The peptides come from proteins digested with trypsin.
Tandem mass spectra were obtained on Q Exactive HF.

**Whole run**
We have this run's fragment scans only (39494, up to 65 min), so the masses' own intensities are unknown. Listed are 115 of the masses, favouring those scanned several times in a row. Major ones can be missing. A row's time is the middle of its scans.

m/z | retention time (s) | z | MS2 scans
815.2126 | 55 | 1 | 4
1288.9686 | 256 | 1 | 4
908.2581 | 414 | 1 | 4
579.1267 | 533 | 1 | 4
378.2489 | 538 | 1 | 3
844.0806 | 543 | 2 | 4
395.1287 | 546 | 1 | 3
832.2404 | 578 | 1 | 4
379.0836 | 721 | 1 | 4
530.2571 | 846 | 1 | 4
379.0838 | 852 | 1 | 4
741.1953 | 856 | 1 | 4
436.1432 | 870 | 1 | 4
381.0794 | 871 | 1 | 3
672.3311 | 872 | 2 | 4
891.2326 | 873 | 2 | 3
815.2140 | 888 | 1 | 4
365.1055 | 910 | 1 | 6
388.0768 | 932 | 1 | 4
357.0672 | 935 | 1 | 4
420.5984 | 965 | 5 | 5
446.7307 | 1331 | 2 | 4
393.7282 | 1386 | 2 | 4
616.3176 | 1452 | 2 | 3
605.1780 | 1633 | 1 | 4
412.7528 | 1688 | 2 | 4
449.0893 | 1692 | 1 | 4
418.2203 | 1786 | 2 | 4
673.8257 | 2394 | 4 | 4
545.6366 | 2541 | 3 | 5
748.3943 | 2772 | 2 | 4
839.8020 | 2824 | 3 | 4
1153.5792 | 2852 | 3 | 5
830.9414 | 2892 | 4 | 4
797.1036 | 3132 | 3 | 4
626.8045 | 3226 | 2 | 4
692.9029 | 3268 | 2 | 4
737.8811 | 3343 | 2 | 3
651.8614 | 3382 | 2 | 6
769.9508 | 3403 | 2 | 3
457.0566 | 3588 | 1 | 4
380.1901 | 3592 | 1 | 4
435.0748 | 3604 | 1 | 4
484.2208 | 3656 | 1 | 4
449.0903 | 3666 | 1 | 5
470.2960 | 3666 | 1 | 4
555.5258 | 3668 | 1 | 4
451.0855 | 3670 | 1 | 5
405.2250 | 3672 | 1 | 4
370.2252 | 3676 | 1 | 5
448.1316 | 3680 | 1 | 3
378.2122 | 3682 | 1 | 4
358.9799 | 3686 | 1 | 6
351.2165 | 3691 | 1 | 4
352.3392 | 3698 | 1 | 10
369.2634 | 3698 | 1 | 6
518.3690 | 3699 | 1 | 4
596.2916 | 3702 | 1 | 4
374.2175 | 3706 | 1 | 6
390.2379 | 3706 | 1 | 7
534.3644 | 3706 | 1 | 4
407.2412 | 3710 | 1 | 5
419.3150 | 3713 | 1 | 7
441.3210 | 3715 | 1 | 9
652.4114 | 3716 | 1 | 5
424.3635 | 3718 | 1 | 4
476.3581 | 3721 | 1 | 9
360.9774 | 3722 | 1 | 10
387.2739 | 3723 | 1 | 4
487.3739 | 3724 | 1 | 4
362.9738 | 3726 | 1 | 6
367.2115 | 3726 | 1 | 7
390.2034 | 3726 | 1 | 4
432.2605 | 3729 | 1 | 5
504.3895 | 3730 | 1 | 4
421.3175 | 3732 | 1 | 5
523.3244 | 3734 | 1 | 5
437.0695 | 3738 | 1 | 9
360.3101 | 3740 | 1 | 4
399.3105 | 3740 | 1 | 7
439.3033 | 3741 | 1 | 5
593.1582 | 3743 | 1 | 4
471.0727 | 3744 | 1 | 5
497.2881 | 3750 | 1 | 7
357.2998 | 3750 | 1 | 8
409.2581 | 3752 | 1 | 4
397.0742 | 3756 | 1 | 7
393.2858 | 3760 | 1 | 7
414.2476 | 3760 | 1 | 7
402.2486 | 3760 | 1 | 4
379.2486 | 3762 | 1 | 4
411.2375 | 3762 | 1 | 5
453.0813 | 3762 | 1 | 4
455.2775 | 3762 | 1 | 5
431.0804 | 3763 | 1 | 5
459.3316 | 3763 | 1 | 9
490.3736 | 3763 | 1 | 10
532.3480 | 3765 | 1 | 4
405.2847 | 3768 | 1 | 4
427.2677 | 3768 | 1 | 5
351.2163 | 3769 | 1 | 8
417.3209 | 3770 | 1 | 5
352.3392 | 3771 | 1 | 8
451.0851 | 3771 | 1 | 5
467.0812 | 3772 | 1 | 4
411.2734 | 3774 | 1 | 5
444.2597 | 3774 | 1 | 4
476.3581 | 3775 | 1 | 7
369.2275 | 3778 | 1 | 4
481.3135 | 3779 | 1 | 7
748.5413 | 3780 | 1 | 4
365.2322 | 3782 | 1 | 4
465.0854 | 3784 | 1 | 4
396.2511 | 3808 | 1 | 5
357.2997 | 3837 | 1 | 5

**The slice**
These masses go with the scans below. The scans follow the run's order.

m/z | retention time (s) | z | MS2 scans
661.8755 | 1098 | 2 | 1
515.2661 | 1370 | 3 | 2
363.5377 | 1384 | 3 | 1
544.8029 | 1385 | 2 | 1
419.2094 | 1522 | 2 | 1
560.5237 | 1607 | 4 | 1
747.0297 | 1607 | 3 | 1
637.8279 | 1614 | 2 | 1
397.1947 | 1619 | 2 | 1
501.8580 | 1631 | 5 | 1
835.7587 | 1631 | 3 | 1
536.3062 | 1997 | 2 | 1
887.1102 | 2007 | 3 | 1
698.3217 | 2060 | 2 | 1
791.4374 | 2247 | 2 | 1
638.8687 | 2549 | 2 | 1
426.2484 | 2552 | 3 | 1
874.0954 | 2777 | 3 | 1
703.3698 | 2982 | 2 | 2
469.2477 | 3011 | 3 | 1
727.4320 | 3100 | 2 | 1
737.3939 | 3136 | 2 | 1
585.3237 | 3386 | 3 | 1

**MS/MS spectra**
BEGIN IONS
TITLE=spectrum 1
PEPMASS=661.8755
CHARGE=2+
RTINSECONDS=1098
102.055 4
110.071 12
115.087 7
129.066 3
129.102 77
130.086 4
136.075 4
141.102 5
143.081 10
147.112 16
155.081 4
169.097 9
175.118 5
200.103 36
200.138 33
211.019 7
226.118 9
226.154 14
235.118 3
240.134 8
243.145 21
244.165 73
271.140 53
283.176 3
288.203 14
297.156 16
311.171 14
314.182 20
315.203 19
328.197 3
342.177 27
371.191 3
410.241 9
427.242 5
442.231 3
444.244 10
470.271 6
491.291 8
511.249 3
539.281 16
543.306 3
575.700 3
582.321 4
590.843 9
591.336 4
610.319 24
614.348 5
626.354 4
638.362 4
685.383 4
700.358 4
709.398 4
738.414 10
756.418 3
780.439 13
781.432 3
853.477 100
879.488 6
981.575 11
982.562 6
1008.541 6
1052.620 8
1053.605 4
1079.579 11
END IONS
Hits:
1) AAGAAKPAAAVEAPK | almost certain, 99%
Marked peaks:
147.112: y1
244.165: y2
315.203: y3
444.244: y4
543.306: y5
614.348: y6
685.383: y7
756.418: y8
853.477: y9
427.242: y9++
981.575: y10
491.291: y10++
1052.620: y11
590.843: y13++
626.354: y14++
143.081: b2
200.103: b3
271.140: b4
342.177: b5
470.271: b6
638.362: b8
709.398: b9
780.439: b10
1008.541: b12
1079.579: b13
129.102: y1-H2O
130.086: y1-NH3
226.154: y2-H2O
738.414: y8-H2O
582.321: y13-NH3++
311.171: b8-NH3++
115.087: a2
243.145: a4
314.182: a5
129.066: internal AG
141.102: internal PA-CO
169.097: internal PA
200.138: internal AK
240.134: internal PAA
328.197: internal GAAK
371.191: internal AAVE
410.241: internal PAAAV
539.281: internal PAAAVE
102.055: immonium E

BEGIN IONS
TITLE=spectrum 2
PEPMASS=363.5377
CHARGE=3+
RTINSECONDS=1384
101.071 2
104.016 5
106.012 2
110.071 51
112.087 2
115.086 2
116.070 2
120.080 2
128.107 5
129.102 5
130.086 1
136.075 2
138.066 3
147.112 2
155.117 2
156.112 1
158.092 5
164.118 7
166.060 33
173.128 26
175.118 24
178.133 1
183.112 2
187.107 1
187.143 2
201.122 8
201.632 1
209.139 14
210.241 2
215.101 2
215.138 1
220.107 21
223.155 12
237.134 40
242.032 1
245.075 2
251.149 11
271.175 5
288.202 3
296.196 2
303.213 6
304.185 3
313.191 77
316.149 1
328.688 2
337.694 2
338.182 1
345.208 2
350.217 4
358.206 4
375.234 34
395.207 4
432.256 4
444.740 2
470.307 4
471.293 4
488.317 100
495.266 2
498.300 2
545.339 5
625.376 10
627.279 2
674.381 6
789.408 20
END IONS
Hits:
1) VTVDEIEKR | almost certain, 99%
Marked peaks:
175.118: y1
303.213: y2
432.256: y3
545.339: y4
674.381: y5
337.694: y5++
789.408: y6
395.207: y6++
444.740: y7++
495.266: y8++
201.122: b2
158.092: y1-NH3
328.688: y5-H2O++
183.112: b2-H2O
173.128: a2
112.087: immonium R-NH3

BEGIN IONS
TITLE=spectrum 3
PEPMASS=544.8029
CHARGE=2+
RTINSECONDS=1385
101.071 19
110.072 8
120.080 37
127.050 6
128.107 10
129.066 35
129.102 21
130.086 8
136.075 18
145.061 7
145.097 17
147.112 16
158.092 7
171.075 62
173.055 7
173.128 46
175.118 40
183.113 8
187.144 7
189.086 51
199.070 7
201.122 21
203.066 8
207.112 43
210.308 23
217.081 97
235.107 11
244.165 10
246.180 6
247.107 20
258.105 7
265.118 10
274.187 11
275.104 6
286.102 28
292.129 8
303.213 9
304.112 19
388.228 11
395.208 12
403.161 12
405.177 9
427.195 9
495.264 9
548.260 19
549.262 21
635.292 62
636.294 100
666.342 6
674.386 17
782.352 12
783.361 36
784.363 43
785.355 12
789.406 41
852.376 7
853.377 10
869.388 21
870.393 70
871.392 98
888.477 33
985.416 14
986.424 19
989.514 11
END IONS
Same neutral mass as scan 2, in a different charge state and at about the same time. The peaks in common include that scan's b2, y1, y2, y5, y6, y6++ and y8++.
Hits:
1) VTVDEIEKR | almost certain, 99%
Marked peaks:
175.118: y1
303.213: y2
674.386: y5
789.406: y6
395.208: y6++
888.477: y7
989.514: y8
495.264: y8++
201.122: b2
158.092: y1-NH3
183.113: b2-H2O
173.128: a2

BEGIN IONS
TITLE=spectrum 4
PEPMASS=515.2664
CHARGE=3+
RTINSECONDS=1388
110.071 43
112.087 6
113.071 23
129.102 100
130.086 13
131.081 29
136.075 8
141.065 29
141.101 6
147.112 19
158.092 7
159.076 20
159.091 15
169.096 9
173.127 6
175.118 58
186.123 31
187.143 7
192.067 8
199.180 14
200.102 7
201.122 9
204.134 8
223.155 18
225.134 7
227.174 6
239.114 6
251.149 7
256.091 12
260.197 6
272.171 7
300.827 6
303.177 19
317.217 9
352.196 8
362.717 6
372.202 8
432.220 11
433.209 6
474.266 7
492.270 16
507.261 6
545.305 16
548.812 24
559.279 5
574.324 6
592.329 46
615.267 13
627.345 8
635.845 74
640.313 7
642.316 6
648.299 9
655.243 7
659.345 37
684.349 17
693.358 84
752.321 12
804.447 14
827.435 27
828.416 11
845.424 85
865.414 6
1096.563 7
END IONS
Hits:
1) GTDSSIRPQQALDR | almost certain, 99%
Marked peaks:
175.118: y1
474.266: y4
827.435: y7
492.270: y8++
548.812: y9++
592.329: y10++
635.845: y11++
693.358: y12++
159.076: b2
158.092: y1-NH3
684.349: y12-H2O++
141.065: b2-H2O
256.091: b3-H2O
131.081: a2
112.087: immonium R-NH3
Likely interfering peptide: GKWNLEQR, 2+, precursor 515.78. Ions: b2 186.123, y2 303.177, b3 372.202, y3 432.220, y4 545.305, y5 659.345, y6 845.424

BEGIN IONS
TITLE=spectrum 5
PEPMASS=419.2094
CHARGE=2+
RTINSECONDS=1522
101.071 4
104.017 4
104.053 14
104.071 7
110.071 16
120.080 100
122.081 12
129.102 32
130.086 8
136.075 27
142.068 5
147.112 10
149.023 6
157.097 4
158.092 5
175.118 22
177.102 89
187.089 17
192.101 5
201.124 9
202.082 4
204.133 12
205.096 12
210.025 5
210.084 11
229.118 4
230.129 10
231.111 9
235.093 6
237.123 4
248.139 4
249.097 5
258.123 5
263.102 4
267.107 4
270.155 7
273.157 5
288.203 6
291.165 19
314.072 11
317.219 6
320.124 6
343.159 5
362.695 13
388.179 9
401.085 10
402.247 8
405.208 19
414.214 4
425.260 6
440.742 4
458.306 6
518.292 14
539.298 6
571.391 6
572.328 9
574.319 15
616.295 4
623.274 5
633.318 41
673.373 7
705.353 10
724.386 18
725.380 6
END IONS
Hits:
1) GFDINSGK | almost certain, 99%
Marked peaks:
147.112: y1
204.133: y2
291.165: y3
405.208: y4
518.292: y5
633.318: y6
205.096: b2
320.124: b3
129.102: y1-H2O
130.086: y1-NH3
273.157: y3-H2O
388.179: y4-NH3
616.295: y6-NH3
177.102: a2
201.124: internal DI-CO
202.082: internal NS
229.118: internal DI
263.102: internal FD
343.159: internal DIN
120.080: immonium F

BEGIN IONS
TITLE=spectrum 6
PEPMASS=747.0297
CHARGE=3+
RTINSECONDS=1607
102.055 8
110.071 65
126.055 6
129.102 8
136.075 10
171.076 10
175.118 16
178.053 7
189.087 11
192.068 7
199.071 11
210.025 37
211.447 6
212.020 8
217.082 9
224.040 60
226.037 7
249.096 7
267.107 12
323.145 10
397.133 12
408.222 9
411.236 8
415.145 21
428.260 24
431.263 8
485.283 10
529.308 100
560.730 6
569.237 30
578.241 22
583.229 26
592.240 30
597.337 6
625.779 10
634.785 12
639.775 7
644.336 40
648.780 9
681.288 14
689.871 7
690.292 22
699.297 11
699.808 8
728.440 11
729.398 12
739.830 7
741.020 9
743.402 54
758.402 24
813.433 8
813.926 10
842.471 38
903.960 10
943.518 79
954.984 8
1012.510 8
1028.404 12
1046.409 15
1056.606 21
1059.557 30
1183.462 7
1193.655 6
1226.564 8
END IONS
Hits:
1) ESDTYQHGQHLTVVDTPVGR | almost certain, 99%
Marked peaks:
175.118: y1
428.260: y4
529.308: y5
644.336: y6
743.402: y7
842.471: y8
943.518: y9
1056.606: y10
1193.655: y11
597.337: y11++
689.871: y13++
758.402: y14++
903.960: y16++
217.082: b2
1046.409: b9
1183.462: b10
592.240: b10++
648.780: b11++
699.297: b12++
411.236: y4-NH3
813.433: y15-H2O++
813.926: y15-NH3++
199.071: b2-H2O
415.145: b4-H2O
1028.404: b9-H2O
583.229: b10-H2O++
639.775: b11-H2O++
690.292: b12-H2O++
739.830: b13-H2O++
102.055: a1
189.087: a2
741.020: precursor-H2O+++
323.145: internal QHG
110.071: immonium H
136.075: immonium Y

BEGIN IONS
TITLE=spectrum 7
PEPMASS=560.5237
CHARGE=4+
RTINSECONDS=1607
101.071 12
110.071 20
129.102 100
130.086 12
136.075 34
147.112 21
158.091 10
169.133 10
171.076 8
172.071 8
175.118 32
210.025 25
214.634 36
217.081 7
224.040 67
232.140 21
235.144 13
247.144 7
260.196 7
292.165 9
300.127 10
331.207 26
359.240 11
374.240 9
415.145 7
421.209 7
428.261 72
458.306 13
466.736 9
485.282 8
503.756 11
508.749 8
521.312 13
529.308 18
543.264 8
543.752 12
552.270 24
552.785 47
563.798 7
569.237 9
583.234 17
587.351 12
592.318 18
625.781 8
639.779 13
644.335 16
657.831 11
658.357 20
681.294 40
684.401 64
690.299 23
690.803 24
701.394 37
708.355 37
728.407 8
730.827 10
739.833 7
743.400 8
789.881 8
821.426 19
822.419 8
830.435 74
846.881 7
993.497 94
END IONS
Same neutral mass as scan 6, in a different charge state and at about the same time. The peaks in common include scan 6's b2, y1, y4, y5, y6 and y7.
Hits:
1) ESDTYQHGQHLTVVDTPVGR | highly likely, 90%
Marked peaks:
175.118: y1
232.140: y2
331.207: y3
428.261: y4
214.634: y4++
529.308: y5
644.335: y6
743.400: y7
217.081: b2
158.091: y1-NH3
415.145: b4-H2O
583.234: b10-H2O++
639.779: b11-H2O++
690.299: b12-H2O++
739.833: b13-H2O++
846.881: b15-H2O++
101.071: immonium Q
110.071: immonium H
136.075: immonium Y
690.803: b12-H2O++ isotope

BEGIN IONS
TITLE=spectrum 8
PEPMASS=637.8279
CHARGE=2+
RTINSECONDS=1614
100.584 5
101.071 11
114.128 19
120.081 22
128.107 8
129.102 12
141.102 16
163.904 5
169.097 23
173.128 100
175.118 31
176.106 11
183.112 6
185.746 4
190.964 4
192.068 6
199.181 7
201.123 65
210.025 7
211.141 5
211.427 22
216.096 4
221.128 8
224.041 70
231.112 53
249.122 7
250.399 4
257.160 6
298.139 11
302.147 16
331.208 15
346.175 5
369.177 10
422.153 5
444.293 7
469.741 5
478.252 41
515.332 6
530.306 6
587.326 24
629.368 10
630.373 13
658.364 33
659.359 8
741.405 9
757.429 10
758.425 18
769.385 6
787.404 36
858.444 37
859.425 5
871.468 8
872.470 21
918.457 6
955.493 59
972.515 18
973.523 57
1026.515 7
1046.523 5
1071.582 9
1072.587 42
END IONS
Hits:
1) FTAPAEAGQNIR | almost certain, 99%
Marked peaks:
175.118: y1
530.306: y4
587.326: y5
658.364: y6
787.404: y7
858.444: y8
955.493: y9
478.252: y9++
249.122: b2
769.385: y7-H2O
469.741: y9-NH3++
231.112: b2-H2O
302.147: b3-H2O
221.128: a2
298.139: internal PAE
369.177: internal APAE
101.071: immonium Q
120.081: immonium F
Likely interfering peptide: TVVTNQNALGVR, 2+, precursor 636.36. Ions: b2 201.123, y3 331.208, y4 444.293, y5 515.332, y6 629.368, y7 757.429, y8 871.468, y9 972.515

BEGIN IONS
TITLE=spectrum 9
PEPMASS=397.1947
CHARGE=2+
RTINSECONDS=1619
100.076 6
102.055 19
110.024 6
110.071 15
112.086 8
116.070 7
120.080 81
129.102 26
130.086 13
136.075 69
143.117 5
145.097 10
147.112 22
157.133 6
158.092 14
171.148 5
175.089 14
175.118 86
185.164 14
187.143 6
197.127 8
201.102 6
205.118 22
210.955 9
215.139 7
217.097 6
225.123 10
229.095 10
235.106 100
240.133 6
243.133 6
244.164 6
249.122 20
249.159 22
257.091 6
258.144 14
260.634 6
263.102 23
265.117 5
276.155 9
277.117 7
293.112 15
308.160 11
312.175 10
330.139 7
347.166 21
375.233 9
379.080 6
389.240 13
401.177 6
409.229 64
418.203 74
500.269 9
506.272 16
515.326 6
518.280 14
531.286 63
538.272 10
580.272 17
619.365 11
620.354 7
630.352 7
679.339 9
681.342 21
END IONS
Hits:
1) DFIAGDR | more likely than not, 75%
2) DFLAGDR | less likely, 20%
The sequence fits with Ile and with Leu.
Marked peaks under the best match:
175.118: y1
347.166: y3
418.203: y4
531.286: y5
263.102: b2
158.092: y1-NH3
330.139: y3-NH3
401.177: y4-NH3
235.106: a2
112.086: immonium R-NH3
120.080: immonium F

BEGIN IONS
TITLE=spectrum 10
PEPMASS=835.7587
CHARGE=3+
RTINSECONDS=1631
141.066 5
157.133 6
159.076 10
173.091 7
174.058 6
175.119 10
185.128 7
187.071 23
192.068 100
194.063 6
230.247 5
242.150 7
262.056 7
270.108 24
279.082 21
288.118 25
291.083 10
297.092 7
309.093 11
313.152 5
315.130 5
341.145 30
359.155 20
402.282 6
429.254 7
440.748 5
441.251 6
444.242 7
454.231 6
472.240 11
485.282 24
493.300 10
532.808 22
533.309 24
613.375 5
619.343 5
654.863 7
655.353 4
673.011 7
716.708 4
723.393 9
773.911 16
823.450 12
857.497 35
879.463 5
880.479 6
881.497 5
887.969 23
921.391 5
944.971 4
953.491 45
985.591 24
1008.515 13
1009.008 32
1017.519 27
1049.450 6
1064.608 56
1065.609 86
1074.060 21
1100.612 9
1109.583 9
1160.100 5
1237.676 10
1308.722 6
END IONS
Hits:
1) GETALQMEVTHAHDKPFKPVNR | almost certain, 99%
Marked peaks:
175.119: y1
485.282: y4
613.375: y5
857.497: y7
429.254: y7++
985.591: y8
493.300: y8++
1100.612: y9
1237.676: y10
619.343: y10++
1308.722: y11
654.863: y11++
723.393: y12++
773.911: y13++
823.450: y14++
887.969: y15++
953.491: y16++
1017.519: y17++
1074.060: y18++
1109.583: y19++
1160.100: y20++
187.071: b2
288.118: b3
359.155: b4
472.240: b5
879.463: y15-NH3++
944.971: y16-NH3++
1008.515: y17-H2O++
1009.008: y17-NH3++
270.108: b3-H2O
341.145: b4-H2O
454.231: b5-H2O
159.076: a2
444.242: a5
157.133: internal AL-CO
173.091: internal TA
185.128: internal AL
242.150: internal LQ

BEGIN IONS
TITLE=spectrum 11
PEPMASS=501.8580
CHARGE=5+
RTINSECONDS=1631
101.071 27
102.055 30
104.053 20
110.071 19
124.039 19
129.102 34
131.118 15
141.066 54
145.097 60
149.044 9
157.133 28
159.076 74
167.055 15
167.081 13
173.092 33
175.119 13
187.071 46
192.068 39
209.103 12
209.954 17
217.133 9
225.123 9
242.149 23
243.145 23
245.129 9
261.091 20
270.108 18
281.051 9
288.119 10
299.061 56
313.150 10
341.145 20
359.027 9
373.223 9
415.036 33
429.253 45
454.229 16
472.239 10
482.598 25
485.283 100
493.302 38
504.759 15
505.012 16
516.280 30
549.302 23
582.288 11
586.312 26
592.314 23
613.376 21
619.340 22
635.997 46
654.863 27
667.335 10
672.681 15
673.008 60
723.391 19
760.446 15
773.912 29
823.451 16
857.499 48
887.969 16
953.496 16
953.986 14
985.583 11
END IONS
The same neutral mass as scan 10, at another charge and at about the same time. Shared peaks include scan 10's y8++, y10++, y11++, y12++, y13++, y14++, y15++ and y16++.
Hits:
1) GETALQMEVTHAHDKPFKPVNR | almost certain, 99%
Marked peaks:
175.119: y1
485.283: y4
243.145: y4++
613.376: y5
760.446: y6
857.499: y7
429.253: y7++
493.302: y8++
619.340: y10++
654.863: y11++
723.391: y12++
482.598: y12+++
773.912: y13++
516.280: y13+++
823.451: y14++
549.302: y14+++
887.969: y15++
592.314: y15+++
953.496: y16++
635.997: y16+++
187.071: b2
288.119: b3
472.239: b5
270.108: b3-H2O
341.145: b4-H2O
454.229: b5-H2O
582.288: b6-H2O
159.076: a2
145.097: internal TA-CO
173.092: internal TA
209.103: internal HA
217.133: internal PF-CO
242.149: internal LQ
245.129: internal PF
261.091: internal ME
373.223: internal KPF
101.071: immonium Q
102.055: immonium E
104.053: immonium M
110.071: immonium H

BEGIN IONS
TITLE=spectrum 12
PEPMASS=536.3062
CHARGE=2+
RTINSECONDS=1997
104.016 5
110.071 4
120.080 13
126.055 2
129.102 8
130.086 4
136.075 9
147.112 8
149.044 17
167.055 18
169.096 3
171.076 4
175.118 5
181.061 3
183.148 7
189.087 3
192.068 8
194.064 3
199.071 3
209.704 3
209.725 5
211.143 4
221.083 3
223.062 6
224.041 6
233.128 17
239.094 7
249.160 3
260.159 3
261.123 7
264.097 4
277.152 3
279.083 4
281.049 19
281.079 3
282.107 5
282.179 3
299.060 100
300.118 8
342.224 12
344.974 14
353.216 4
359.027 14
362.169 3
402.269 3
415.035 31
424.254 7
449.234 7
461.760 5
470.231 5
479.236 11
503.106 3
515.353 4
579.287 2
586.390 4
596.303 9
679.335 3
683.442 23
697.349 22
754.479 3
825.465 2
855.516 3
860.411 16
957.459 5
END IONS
Hits:
1) ESTAPALAALK | highly likely, 90%
Marked peaks:
147.112: y1
402.269: y4
515.353: y5
586.390: y6
683.442: y7
342.224: y7++
754.479: y8
129.102: y1-H2O
130.086: y1-NH3
199.071: b2-H2O
300.118: b3-H2O
189.087: a2

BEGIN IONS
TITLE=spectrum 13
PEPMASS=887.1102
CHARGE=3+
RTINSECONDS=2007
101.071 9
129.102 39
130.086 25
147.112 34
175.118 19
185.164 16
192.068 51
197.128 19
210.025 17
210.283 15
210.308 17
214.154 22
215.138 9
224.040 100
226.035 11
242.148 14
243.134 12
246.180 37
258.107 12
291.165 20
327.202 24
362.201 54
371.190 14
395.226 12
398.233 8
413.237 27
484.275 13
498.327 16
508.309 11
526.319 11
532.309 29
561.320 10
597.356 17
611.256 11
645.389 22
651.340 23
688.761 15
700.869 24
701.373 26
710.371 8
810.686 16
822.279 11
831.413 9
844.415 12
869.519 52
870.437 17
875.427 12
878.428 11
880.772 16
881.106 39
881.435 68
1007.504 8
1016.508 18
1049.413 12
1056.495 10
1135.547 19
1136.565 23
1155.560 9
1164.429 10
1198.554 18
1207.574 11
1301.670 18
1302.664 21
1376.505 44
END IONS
Hits:
1) QIEQEQMKQDVPAFRPGDSVEVK isolated at M+1 | less likely, 30%
2) QLEQEQMKQDVPAFRPGDSVEVK isolated at M+1 | less likely, 30%
3) QIEQEQMKQ(deam)DVPAFRPGDSVEVK | less likely, 15%
4) QIEQEQ(deam)MKQDVPAFRPGDSVEVK | less likely, 10%
Marked peaks under the best match:
147.112: y1
246.180: y2
561.320: y5
1301.670: y12
651.340: y12++
700.869: y13++
242.148: b2
371.190: b3
129.102: y1-H2O
130.086: y1-NH3
1007.504: y18-NH3++
1135.547: y20-H2O++
611.256: b5-NH3
1198.554: b21-NH3++
101.071: a1
214.154: a2
880.772: precursor-H2O+++
881.106: precursor-NH3+++
701.373: y13++ isotope
881.435: precursor-NH3+++ isotope
1302.664: y12 isotope

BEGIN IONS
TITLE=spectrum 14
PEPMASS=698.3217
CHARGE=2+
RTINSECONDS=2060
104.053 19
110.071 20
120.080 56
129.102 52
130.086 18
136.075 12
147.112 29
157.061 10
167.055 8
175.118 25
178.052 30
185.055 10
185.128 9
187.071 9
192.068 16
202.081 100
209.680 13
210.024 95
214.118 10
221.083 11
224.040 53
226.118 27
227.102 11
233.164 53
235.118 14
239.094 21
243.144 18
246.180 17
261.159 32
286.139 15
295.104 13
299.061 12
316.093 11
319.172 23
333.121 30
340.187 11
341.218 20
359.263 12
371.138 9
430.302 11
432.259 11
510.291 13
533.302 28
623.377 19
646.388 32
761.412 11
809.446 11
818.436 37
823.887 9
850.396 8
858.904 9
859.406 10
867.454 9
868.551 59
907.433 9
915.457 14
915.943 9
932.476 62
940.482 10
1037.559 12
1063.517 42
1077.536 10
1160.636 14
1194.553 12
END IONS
Hits:
1) SNMMNGDITIGSR | almost certain, 99%
Marked peaks:
175.118: y1
319.172: y3
432.259: y4
533.302: y5
646.388: y6
761.412: y7
818.436: y8
932.476: y9
1063.517: y10
1194.553: y11
202.081: b2
333.121: b3
915.457: y9-NH3
185.055: b2-NH3
316.093: b3-NH3
104.053: immonium M
Likely interfering peptide: ADVNKPEIVALVK, 2+, precursor 698.41. Ions: y1 147.112, b2 187.071, y2 246.180, b3 286.139, y3 359.263, y4 430.302, b8 867.454, y8 868.551, b10 1037.559

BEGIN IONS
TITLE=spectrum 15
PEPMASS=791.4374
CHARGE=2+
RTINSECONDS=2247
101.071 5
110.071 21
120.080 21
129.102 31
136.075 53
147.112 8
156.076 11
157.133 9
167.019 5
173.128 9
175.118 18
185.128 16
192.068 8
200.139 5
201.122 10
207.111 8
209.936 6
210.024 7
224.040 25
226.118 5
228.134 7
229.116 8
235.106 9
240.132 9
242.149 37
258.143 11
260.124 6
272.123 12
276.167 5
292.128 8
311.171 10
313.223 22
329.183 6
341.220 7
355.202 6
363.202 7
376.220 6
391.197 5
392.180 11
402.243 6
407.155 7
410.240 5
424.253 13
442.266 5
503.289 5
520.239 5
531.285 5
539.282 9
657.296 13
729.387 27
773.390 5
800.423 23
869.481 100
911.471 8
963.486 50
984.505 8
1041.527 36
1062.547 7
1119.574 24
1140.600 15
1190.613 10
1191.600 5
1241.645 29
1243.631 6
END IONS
Hits:
1) LAGVTVGDPQLEQVR | highly likely, 90%
Marked peaks:
175.118: y1
402.243: y3
531.285: y4
869.481: y7
984.505: y8
1041.527: y9
1140.600: y10
1241.645: y11
185.128: b2
242.149: b3
341.220: b4
442.266: b5
424.253: b5-H2O
157.133: a2
313.223: a4
228.134: internal AGV
240.132: internal GVT-H2O
258.143: internal GVT
272.123: internal VGD
329.183: internal AGVT
101.071: immonium Q

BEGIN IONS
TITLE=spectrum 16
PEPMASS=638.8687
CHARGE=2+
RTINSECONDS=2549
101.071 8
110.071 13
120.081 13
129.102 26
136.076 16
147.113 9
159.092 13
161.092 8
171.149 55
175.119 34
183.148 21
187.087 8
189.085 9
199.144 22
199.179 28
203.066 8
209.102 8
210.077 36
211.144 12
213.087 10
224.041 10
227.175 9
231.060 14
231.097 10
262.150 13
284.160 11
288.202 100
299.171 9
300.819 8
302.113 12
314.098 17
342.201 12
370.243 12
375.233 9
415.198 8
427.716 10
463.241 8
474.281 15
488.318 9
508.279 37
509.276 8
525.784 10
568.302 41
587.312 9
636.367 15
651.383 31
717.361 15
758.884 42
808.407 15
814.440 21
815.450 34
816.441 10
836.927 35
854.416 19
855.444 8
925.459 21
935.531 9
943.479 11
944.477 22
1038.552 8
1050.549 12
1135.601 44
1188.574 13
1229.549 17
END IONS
Hits:
1) ILDWIKPYTK | almost certain, 99%
Marked peaks:
147.113: y1
508.279: y4
636.367: y5
375.233: y6++
935.531: y7
1050.549: y8
525.784: y8++
227.175: b2
342.201: b3
129.102: y1-H2O
199.179: a2
136.076: immonium Y
159.092: immonium W

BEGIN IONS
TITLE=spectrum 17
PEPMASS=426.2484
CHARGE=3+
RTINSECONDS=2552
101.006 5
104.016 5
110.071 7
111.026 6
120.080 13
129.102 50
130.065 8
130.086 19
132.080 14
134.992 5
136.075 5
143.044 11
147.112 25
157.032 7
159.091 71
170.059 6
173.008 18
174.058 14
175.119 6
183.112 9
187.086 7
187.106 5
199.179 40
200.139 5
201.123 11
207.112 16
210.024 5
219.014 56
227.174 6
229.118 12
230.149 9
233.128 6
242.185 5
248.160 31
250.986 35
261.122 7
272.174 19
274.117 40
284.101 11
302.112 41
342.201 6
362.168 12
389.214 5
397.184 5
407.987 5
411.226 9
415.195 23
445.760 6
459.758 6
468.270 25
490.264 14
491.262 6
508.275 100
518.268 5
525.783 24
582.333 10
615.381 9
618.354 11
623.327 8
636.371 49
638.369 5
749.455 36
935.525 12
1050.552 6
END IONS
Same neutral mass as scan 16, in a different charge state and at about the same time. Recurring here: that scan's b2, b3, y1, y4, y5, y7, y8 and y8++.
Hits:
1) ILDWIKPYTK | almost certain, 99%
Marked peaks:
147.112: y1
248.160: y2
411.226: y3
508.275: y4
636.371: y5
749.455: y6
935.525: y7
468.270: y7++
1050.552: y8
525.783: y8++
227.174: b2
342.201: b3
129.102: y1-H2O
130.086: y1-NH3
230.149: y2-H2O
490.264: y4-H2O
618.354: y5-H2O
459.758: y7-NH3++
199.179: a2
201.123: internal LD-CO
229.118: internal LD
233.128: internal PY-CO
242.185: internal IK
261.122: internal PY
274.117: internal DW-CO
302.112: internal DW
362.168: internal PYT
389.214: internal KPY
415.195: internal LDW
136.075: immonium Y
159.091: immonium W

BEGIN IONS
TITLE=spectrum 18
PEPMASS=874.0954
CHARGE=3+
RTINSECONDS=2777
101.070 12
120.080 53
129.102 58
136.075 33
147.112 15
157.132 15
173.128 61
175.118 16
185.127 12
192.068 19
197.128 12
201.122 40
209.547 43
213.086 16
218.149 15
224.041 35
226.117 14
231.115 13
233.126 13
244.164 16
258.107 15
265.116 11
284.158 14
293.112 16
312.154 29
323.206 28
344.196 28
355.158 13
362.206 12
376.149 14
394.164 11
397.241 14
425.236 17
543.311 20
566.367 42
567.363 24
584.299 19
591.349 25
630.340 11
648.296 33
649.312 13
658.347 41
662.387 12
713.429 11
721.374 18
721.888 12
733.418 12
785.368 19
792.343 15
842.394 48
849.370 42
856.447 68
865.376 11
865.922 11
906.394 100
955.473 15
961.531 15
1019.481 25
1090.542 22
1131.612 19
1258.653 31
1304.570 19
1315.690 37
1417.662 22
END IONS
Hits:
1) GAEQMNSFKPDVIIALGGGSPM(ox)DAAK | highly likely, 90%
Marked peaks:
147.112: y1
218.149: y2
648.296: y6
792.343: y8
849.370: y9
906.394: y10
1019.481: y11
258.107: b3
1304.570: b12
1417.662: b13
129.102: y1-H2O
201.122: y2-NH3
584.299: y6-CH4SO
785.368: y9-CH4SO
842.394: y10-CH4SO
955.473: y11-CH4SO
101.070: a2
312.154: internal PDV
425.236: internal PDVI
120.080: immonium F
Likely interfering peptide: LTFAPQEDIAAPYIAK, 2+, precursor 874.47. Ions: b3 362.206, y5 591.349, b6 658.347, y6 662.387, y7 733.418, y9 961.531

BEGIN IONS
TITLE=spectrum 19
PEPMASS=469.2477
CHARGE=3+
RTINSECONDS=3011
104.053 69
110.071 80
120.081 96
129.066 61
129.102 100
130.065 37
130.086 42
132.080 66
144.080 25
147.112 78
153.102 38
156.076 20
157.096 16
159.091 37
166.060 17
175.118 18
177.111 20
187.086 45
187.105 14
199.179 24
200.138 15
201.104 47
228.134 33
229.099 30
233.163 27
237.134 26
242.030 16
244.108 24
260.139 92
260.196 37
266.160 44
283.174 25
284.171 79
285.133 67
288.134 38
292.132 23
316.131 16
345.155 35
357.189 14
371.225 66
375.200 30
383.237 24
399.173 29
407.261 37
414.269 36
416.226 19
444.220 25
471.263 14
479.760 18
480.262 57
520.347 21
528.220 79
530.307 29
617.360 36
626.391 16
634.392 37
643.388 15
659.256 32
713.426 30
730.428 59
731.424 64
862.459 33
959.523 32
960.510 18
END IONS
Hits:
1) FHNEMLNLFLK | almost certain, 99%
Marked peaks:
147.112: y1
260.196: y2
407.261: y3
520.347: y4
634.392: y5
285.133: b2
399.173: b3
528.220: b4
659.256: b5
129.102: y1-H2O
130.086: y1-NH3
617.360: y5-NH3
375.200: internal NLF
104.053: immonium M
110.071: immonium H
120.081: immonium F
Likely interfering peptide: TWGVPMSLFVHK, 3+, precursor 467.92. Ions: y2 284.171, b2 288.134, b3 345.155, y3 383.237, b4 444.220, y4 530.307, y5 643.388

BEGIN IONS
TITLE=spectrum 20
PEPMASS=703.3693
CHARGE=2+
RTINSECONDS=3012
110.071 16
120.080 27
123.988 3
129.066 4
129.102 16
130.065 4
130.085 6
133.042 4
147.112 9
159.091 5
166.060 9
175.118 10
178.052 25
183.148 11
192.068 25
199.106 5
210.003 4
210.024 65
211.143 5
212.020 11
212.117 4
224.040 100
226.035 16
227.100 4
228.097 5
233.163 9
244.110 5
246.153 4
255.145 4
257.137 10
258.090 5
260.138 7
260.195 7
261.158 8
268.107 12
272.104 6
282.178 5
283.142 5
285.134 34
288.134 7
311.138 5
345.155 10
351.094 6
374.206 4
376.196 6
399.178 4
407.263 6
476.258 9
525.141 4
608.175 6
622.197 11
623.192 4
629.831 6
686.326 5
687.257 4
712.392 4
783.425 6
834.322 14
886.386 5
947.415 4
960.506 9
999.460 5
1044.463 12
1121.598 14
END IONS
Same neutral mass as scan 19, in a different charge state and at about the same time. Shared peaks include that scan's b2, b3, y1, y2 and y3.
Hits:
1) FHNEMLNLFLK | almost certain, 99%
Marked peaks:
147.112: y1
260.195: y2
407.263: y3
1121.598: y9
629.831: y10++
285.134: b2
399.178: b3
886.386: b7
999.460: b8
129.102: y1-H2O
130.085: y1-NH3
257.137: a2
110.071: immonium H
120.080: immonium F

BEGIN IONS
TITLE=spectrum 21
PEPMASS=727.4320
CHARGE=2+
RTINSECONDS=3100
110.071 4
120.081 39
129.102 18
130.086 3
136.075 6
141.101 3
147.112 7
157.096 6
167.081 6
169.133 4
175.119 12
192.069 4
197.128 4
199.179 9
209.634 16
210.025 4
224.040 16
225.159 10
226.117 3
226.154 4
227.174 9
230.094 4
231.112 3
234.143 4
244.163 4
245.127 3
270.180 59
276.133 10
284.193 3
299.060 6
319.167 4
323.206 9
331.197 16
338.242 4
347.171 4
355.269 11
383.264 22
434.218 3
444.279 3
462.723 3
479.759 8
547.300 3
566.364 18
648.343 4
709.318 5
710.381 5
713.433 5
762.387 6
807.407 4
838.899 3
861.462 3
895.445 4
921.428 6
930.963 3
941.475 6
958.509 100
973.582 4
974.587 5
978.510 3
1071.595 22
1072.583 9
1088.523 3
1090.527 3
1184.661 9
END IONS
Hits:
1) GVIILPVNTLMQR | almost certain, 99%
Marked peaks:
175.119: y1
434.218: y3
547.300: y4
648.343: y5
762.387: y6
861.462: y7
958.509: y8
479.759: y8++
1071.595: y9
157.096: b2
270.180: b3
383.264: b4
941.475: y8-NH3
129.102: a2
355.269: a4
169.133: internal PV-CO
197.128: internal PV
199.179: internal II-CO
227.174: internal II
Likely interfering peptide: GAFAMGGMAAFIPSK, 2+, precursor 728.36. Ions: y1 147.112, y2 234.143, b3 276.133, y3 331.197, b4 347.171, y4 444.279, y10 978.510

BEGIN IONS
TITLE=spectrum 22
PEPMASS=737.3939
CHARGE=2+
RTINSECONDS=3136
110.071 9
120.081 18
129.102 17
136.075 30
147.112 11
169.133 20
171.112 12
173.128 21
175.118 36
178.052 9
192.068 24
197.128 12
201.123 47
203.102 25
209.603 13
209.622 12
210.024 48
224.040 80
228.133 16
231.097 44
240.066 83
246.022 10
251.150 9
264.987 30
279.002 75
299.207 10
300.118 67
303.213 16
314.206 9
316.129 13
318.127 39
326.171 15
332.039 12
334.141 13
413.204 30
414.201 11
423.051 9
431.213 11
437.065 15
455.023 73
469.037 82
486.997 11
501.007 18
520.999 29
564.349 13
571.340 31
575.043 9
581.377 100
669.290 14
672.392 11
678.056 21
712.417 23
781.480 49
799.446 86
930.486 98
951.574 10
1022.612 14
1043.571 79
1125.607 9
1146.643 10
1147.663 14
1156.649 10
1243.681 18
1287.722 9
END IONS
Hits:
1) TESILMSMPPLVR | almost certain, 99%
Marked peaks:
175.118: y1
581.377: y5
712.417: y6
799.446: y7
930.486: y8
1043.571: y9
1156.649: y10
1243.681: y11
231.097: b2
318.127: b3
431.213: b4
564.349: y5-NH3
300.118: b3-H2O
413.204: b4-H2O
203.102: a2
314.206: internal SIL
316.129: internal SMP

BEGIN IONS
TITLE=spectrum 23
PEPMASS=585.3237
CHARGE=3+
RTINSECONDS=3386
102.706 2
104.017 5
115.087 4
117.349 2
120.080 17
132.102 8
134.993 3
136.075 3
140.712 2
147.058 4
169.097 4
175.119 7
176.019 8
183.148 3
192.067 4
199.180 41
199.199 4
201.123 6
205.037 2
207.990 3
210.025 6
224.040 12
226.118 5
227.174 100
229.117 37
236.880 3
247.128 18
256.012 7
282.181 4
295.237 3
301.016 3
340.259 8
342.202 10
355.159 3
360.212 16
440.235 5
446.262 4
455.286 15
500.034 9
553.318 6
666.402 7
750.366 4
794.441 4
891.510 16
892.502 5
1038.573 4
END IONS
Hits:
1) LPALFC[+71.0371]FPQILQHR | highly likely, 90%
Marked peaks:
175.119: y1
440.235: y3
553.318: y4
666.402: y5
891.510: y7
446.262: y7++
1038.573: y8
282.181: b3
183.148: a2
120.080: immonium F

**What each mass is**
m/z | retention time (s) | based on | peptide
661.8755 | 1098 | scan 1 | AAGAAKPAAAVEAPK
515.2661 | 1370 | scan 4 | GTDSSIRPQQALDR
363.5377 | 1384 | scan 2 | VTVDEIEKR
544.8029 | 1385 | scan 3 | VTVDEIEKR
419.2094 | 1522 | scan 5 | GFDINSGK
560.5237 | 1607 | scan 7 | ESDTYQHGQHLTVVDTPVGR
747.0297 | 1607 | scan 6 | ESDTYQHGQHLTVVDTPVGR
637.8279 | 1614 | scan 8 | FTAPAEAGQNIR
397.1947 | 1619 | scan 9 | DFIAGDR (I or L uncertain)
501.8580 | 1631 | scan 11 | GETALQMEVTHAHDKPFKPVNR
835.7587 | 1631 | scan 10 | GETALQMEVTHAHDKPFKPVNR
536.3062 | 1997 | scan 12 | ESTAPALAALK
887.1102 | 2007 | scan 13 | QIEQEQMKQDVPAFRPGDSVEVK isolated at M+1 (I or L uncertain)
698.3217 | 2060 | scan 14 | SNMMNGDITIGSR
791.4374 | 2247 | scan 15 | LAGVTVGDPQLEQVR
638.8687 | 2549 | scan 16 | ILDWIKPYTK
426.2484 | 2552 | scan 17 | ILDWIKPYTK
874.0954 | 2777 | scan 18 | GAEQMNSFKPDVIIALGGGSPM(ox)DAAK
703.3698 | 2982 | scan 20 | FHNEMLNLFLK
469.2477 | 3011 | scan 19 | FHNEMLNLFLK
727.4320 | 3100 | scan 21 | GVIILPVNTLMQR
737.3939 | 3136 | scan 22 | TESILMSMPPLVR
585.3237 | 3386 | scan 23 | LPALFC[+71.0371]FPQILQHR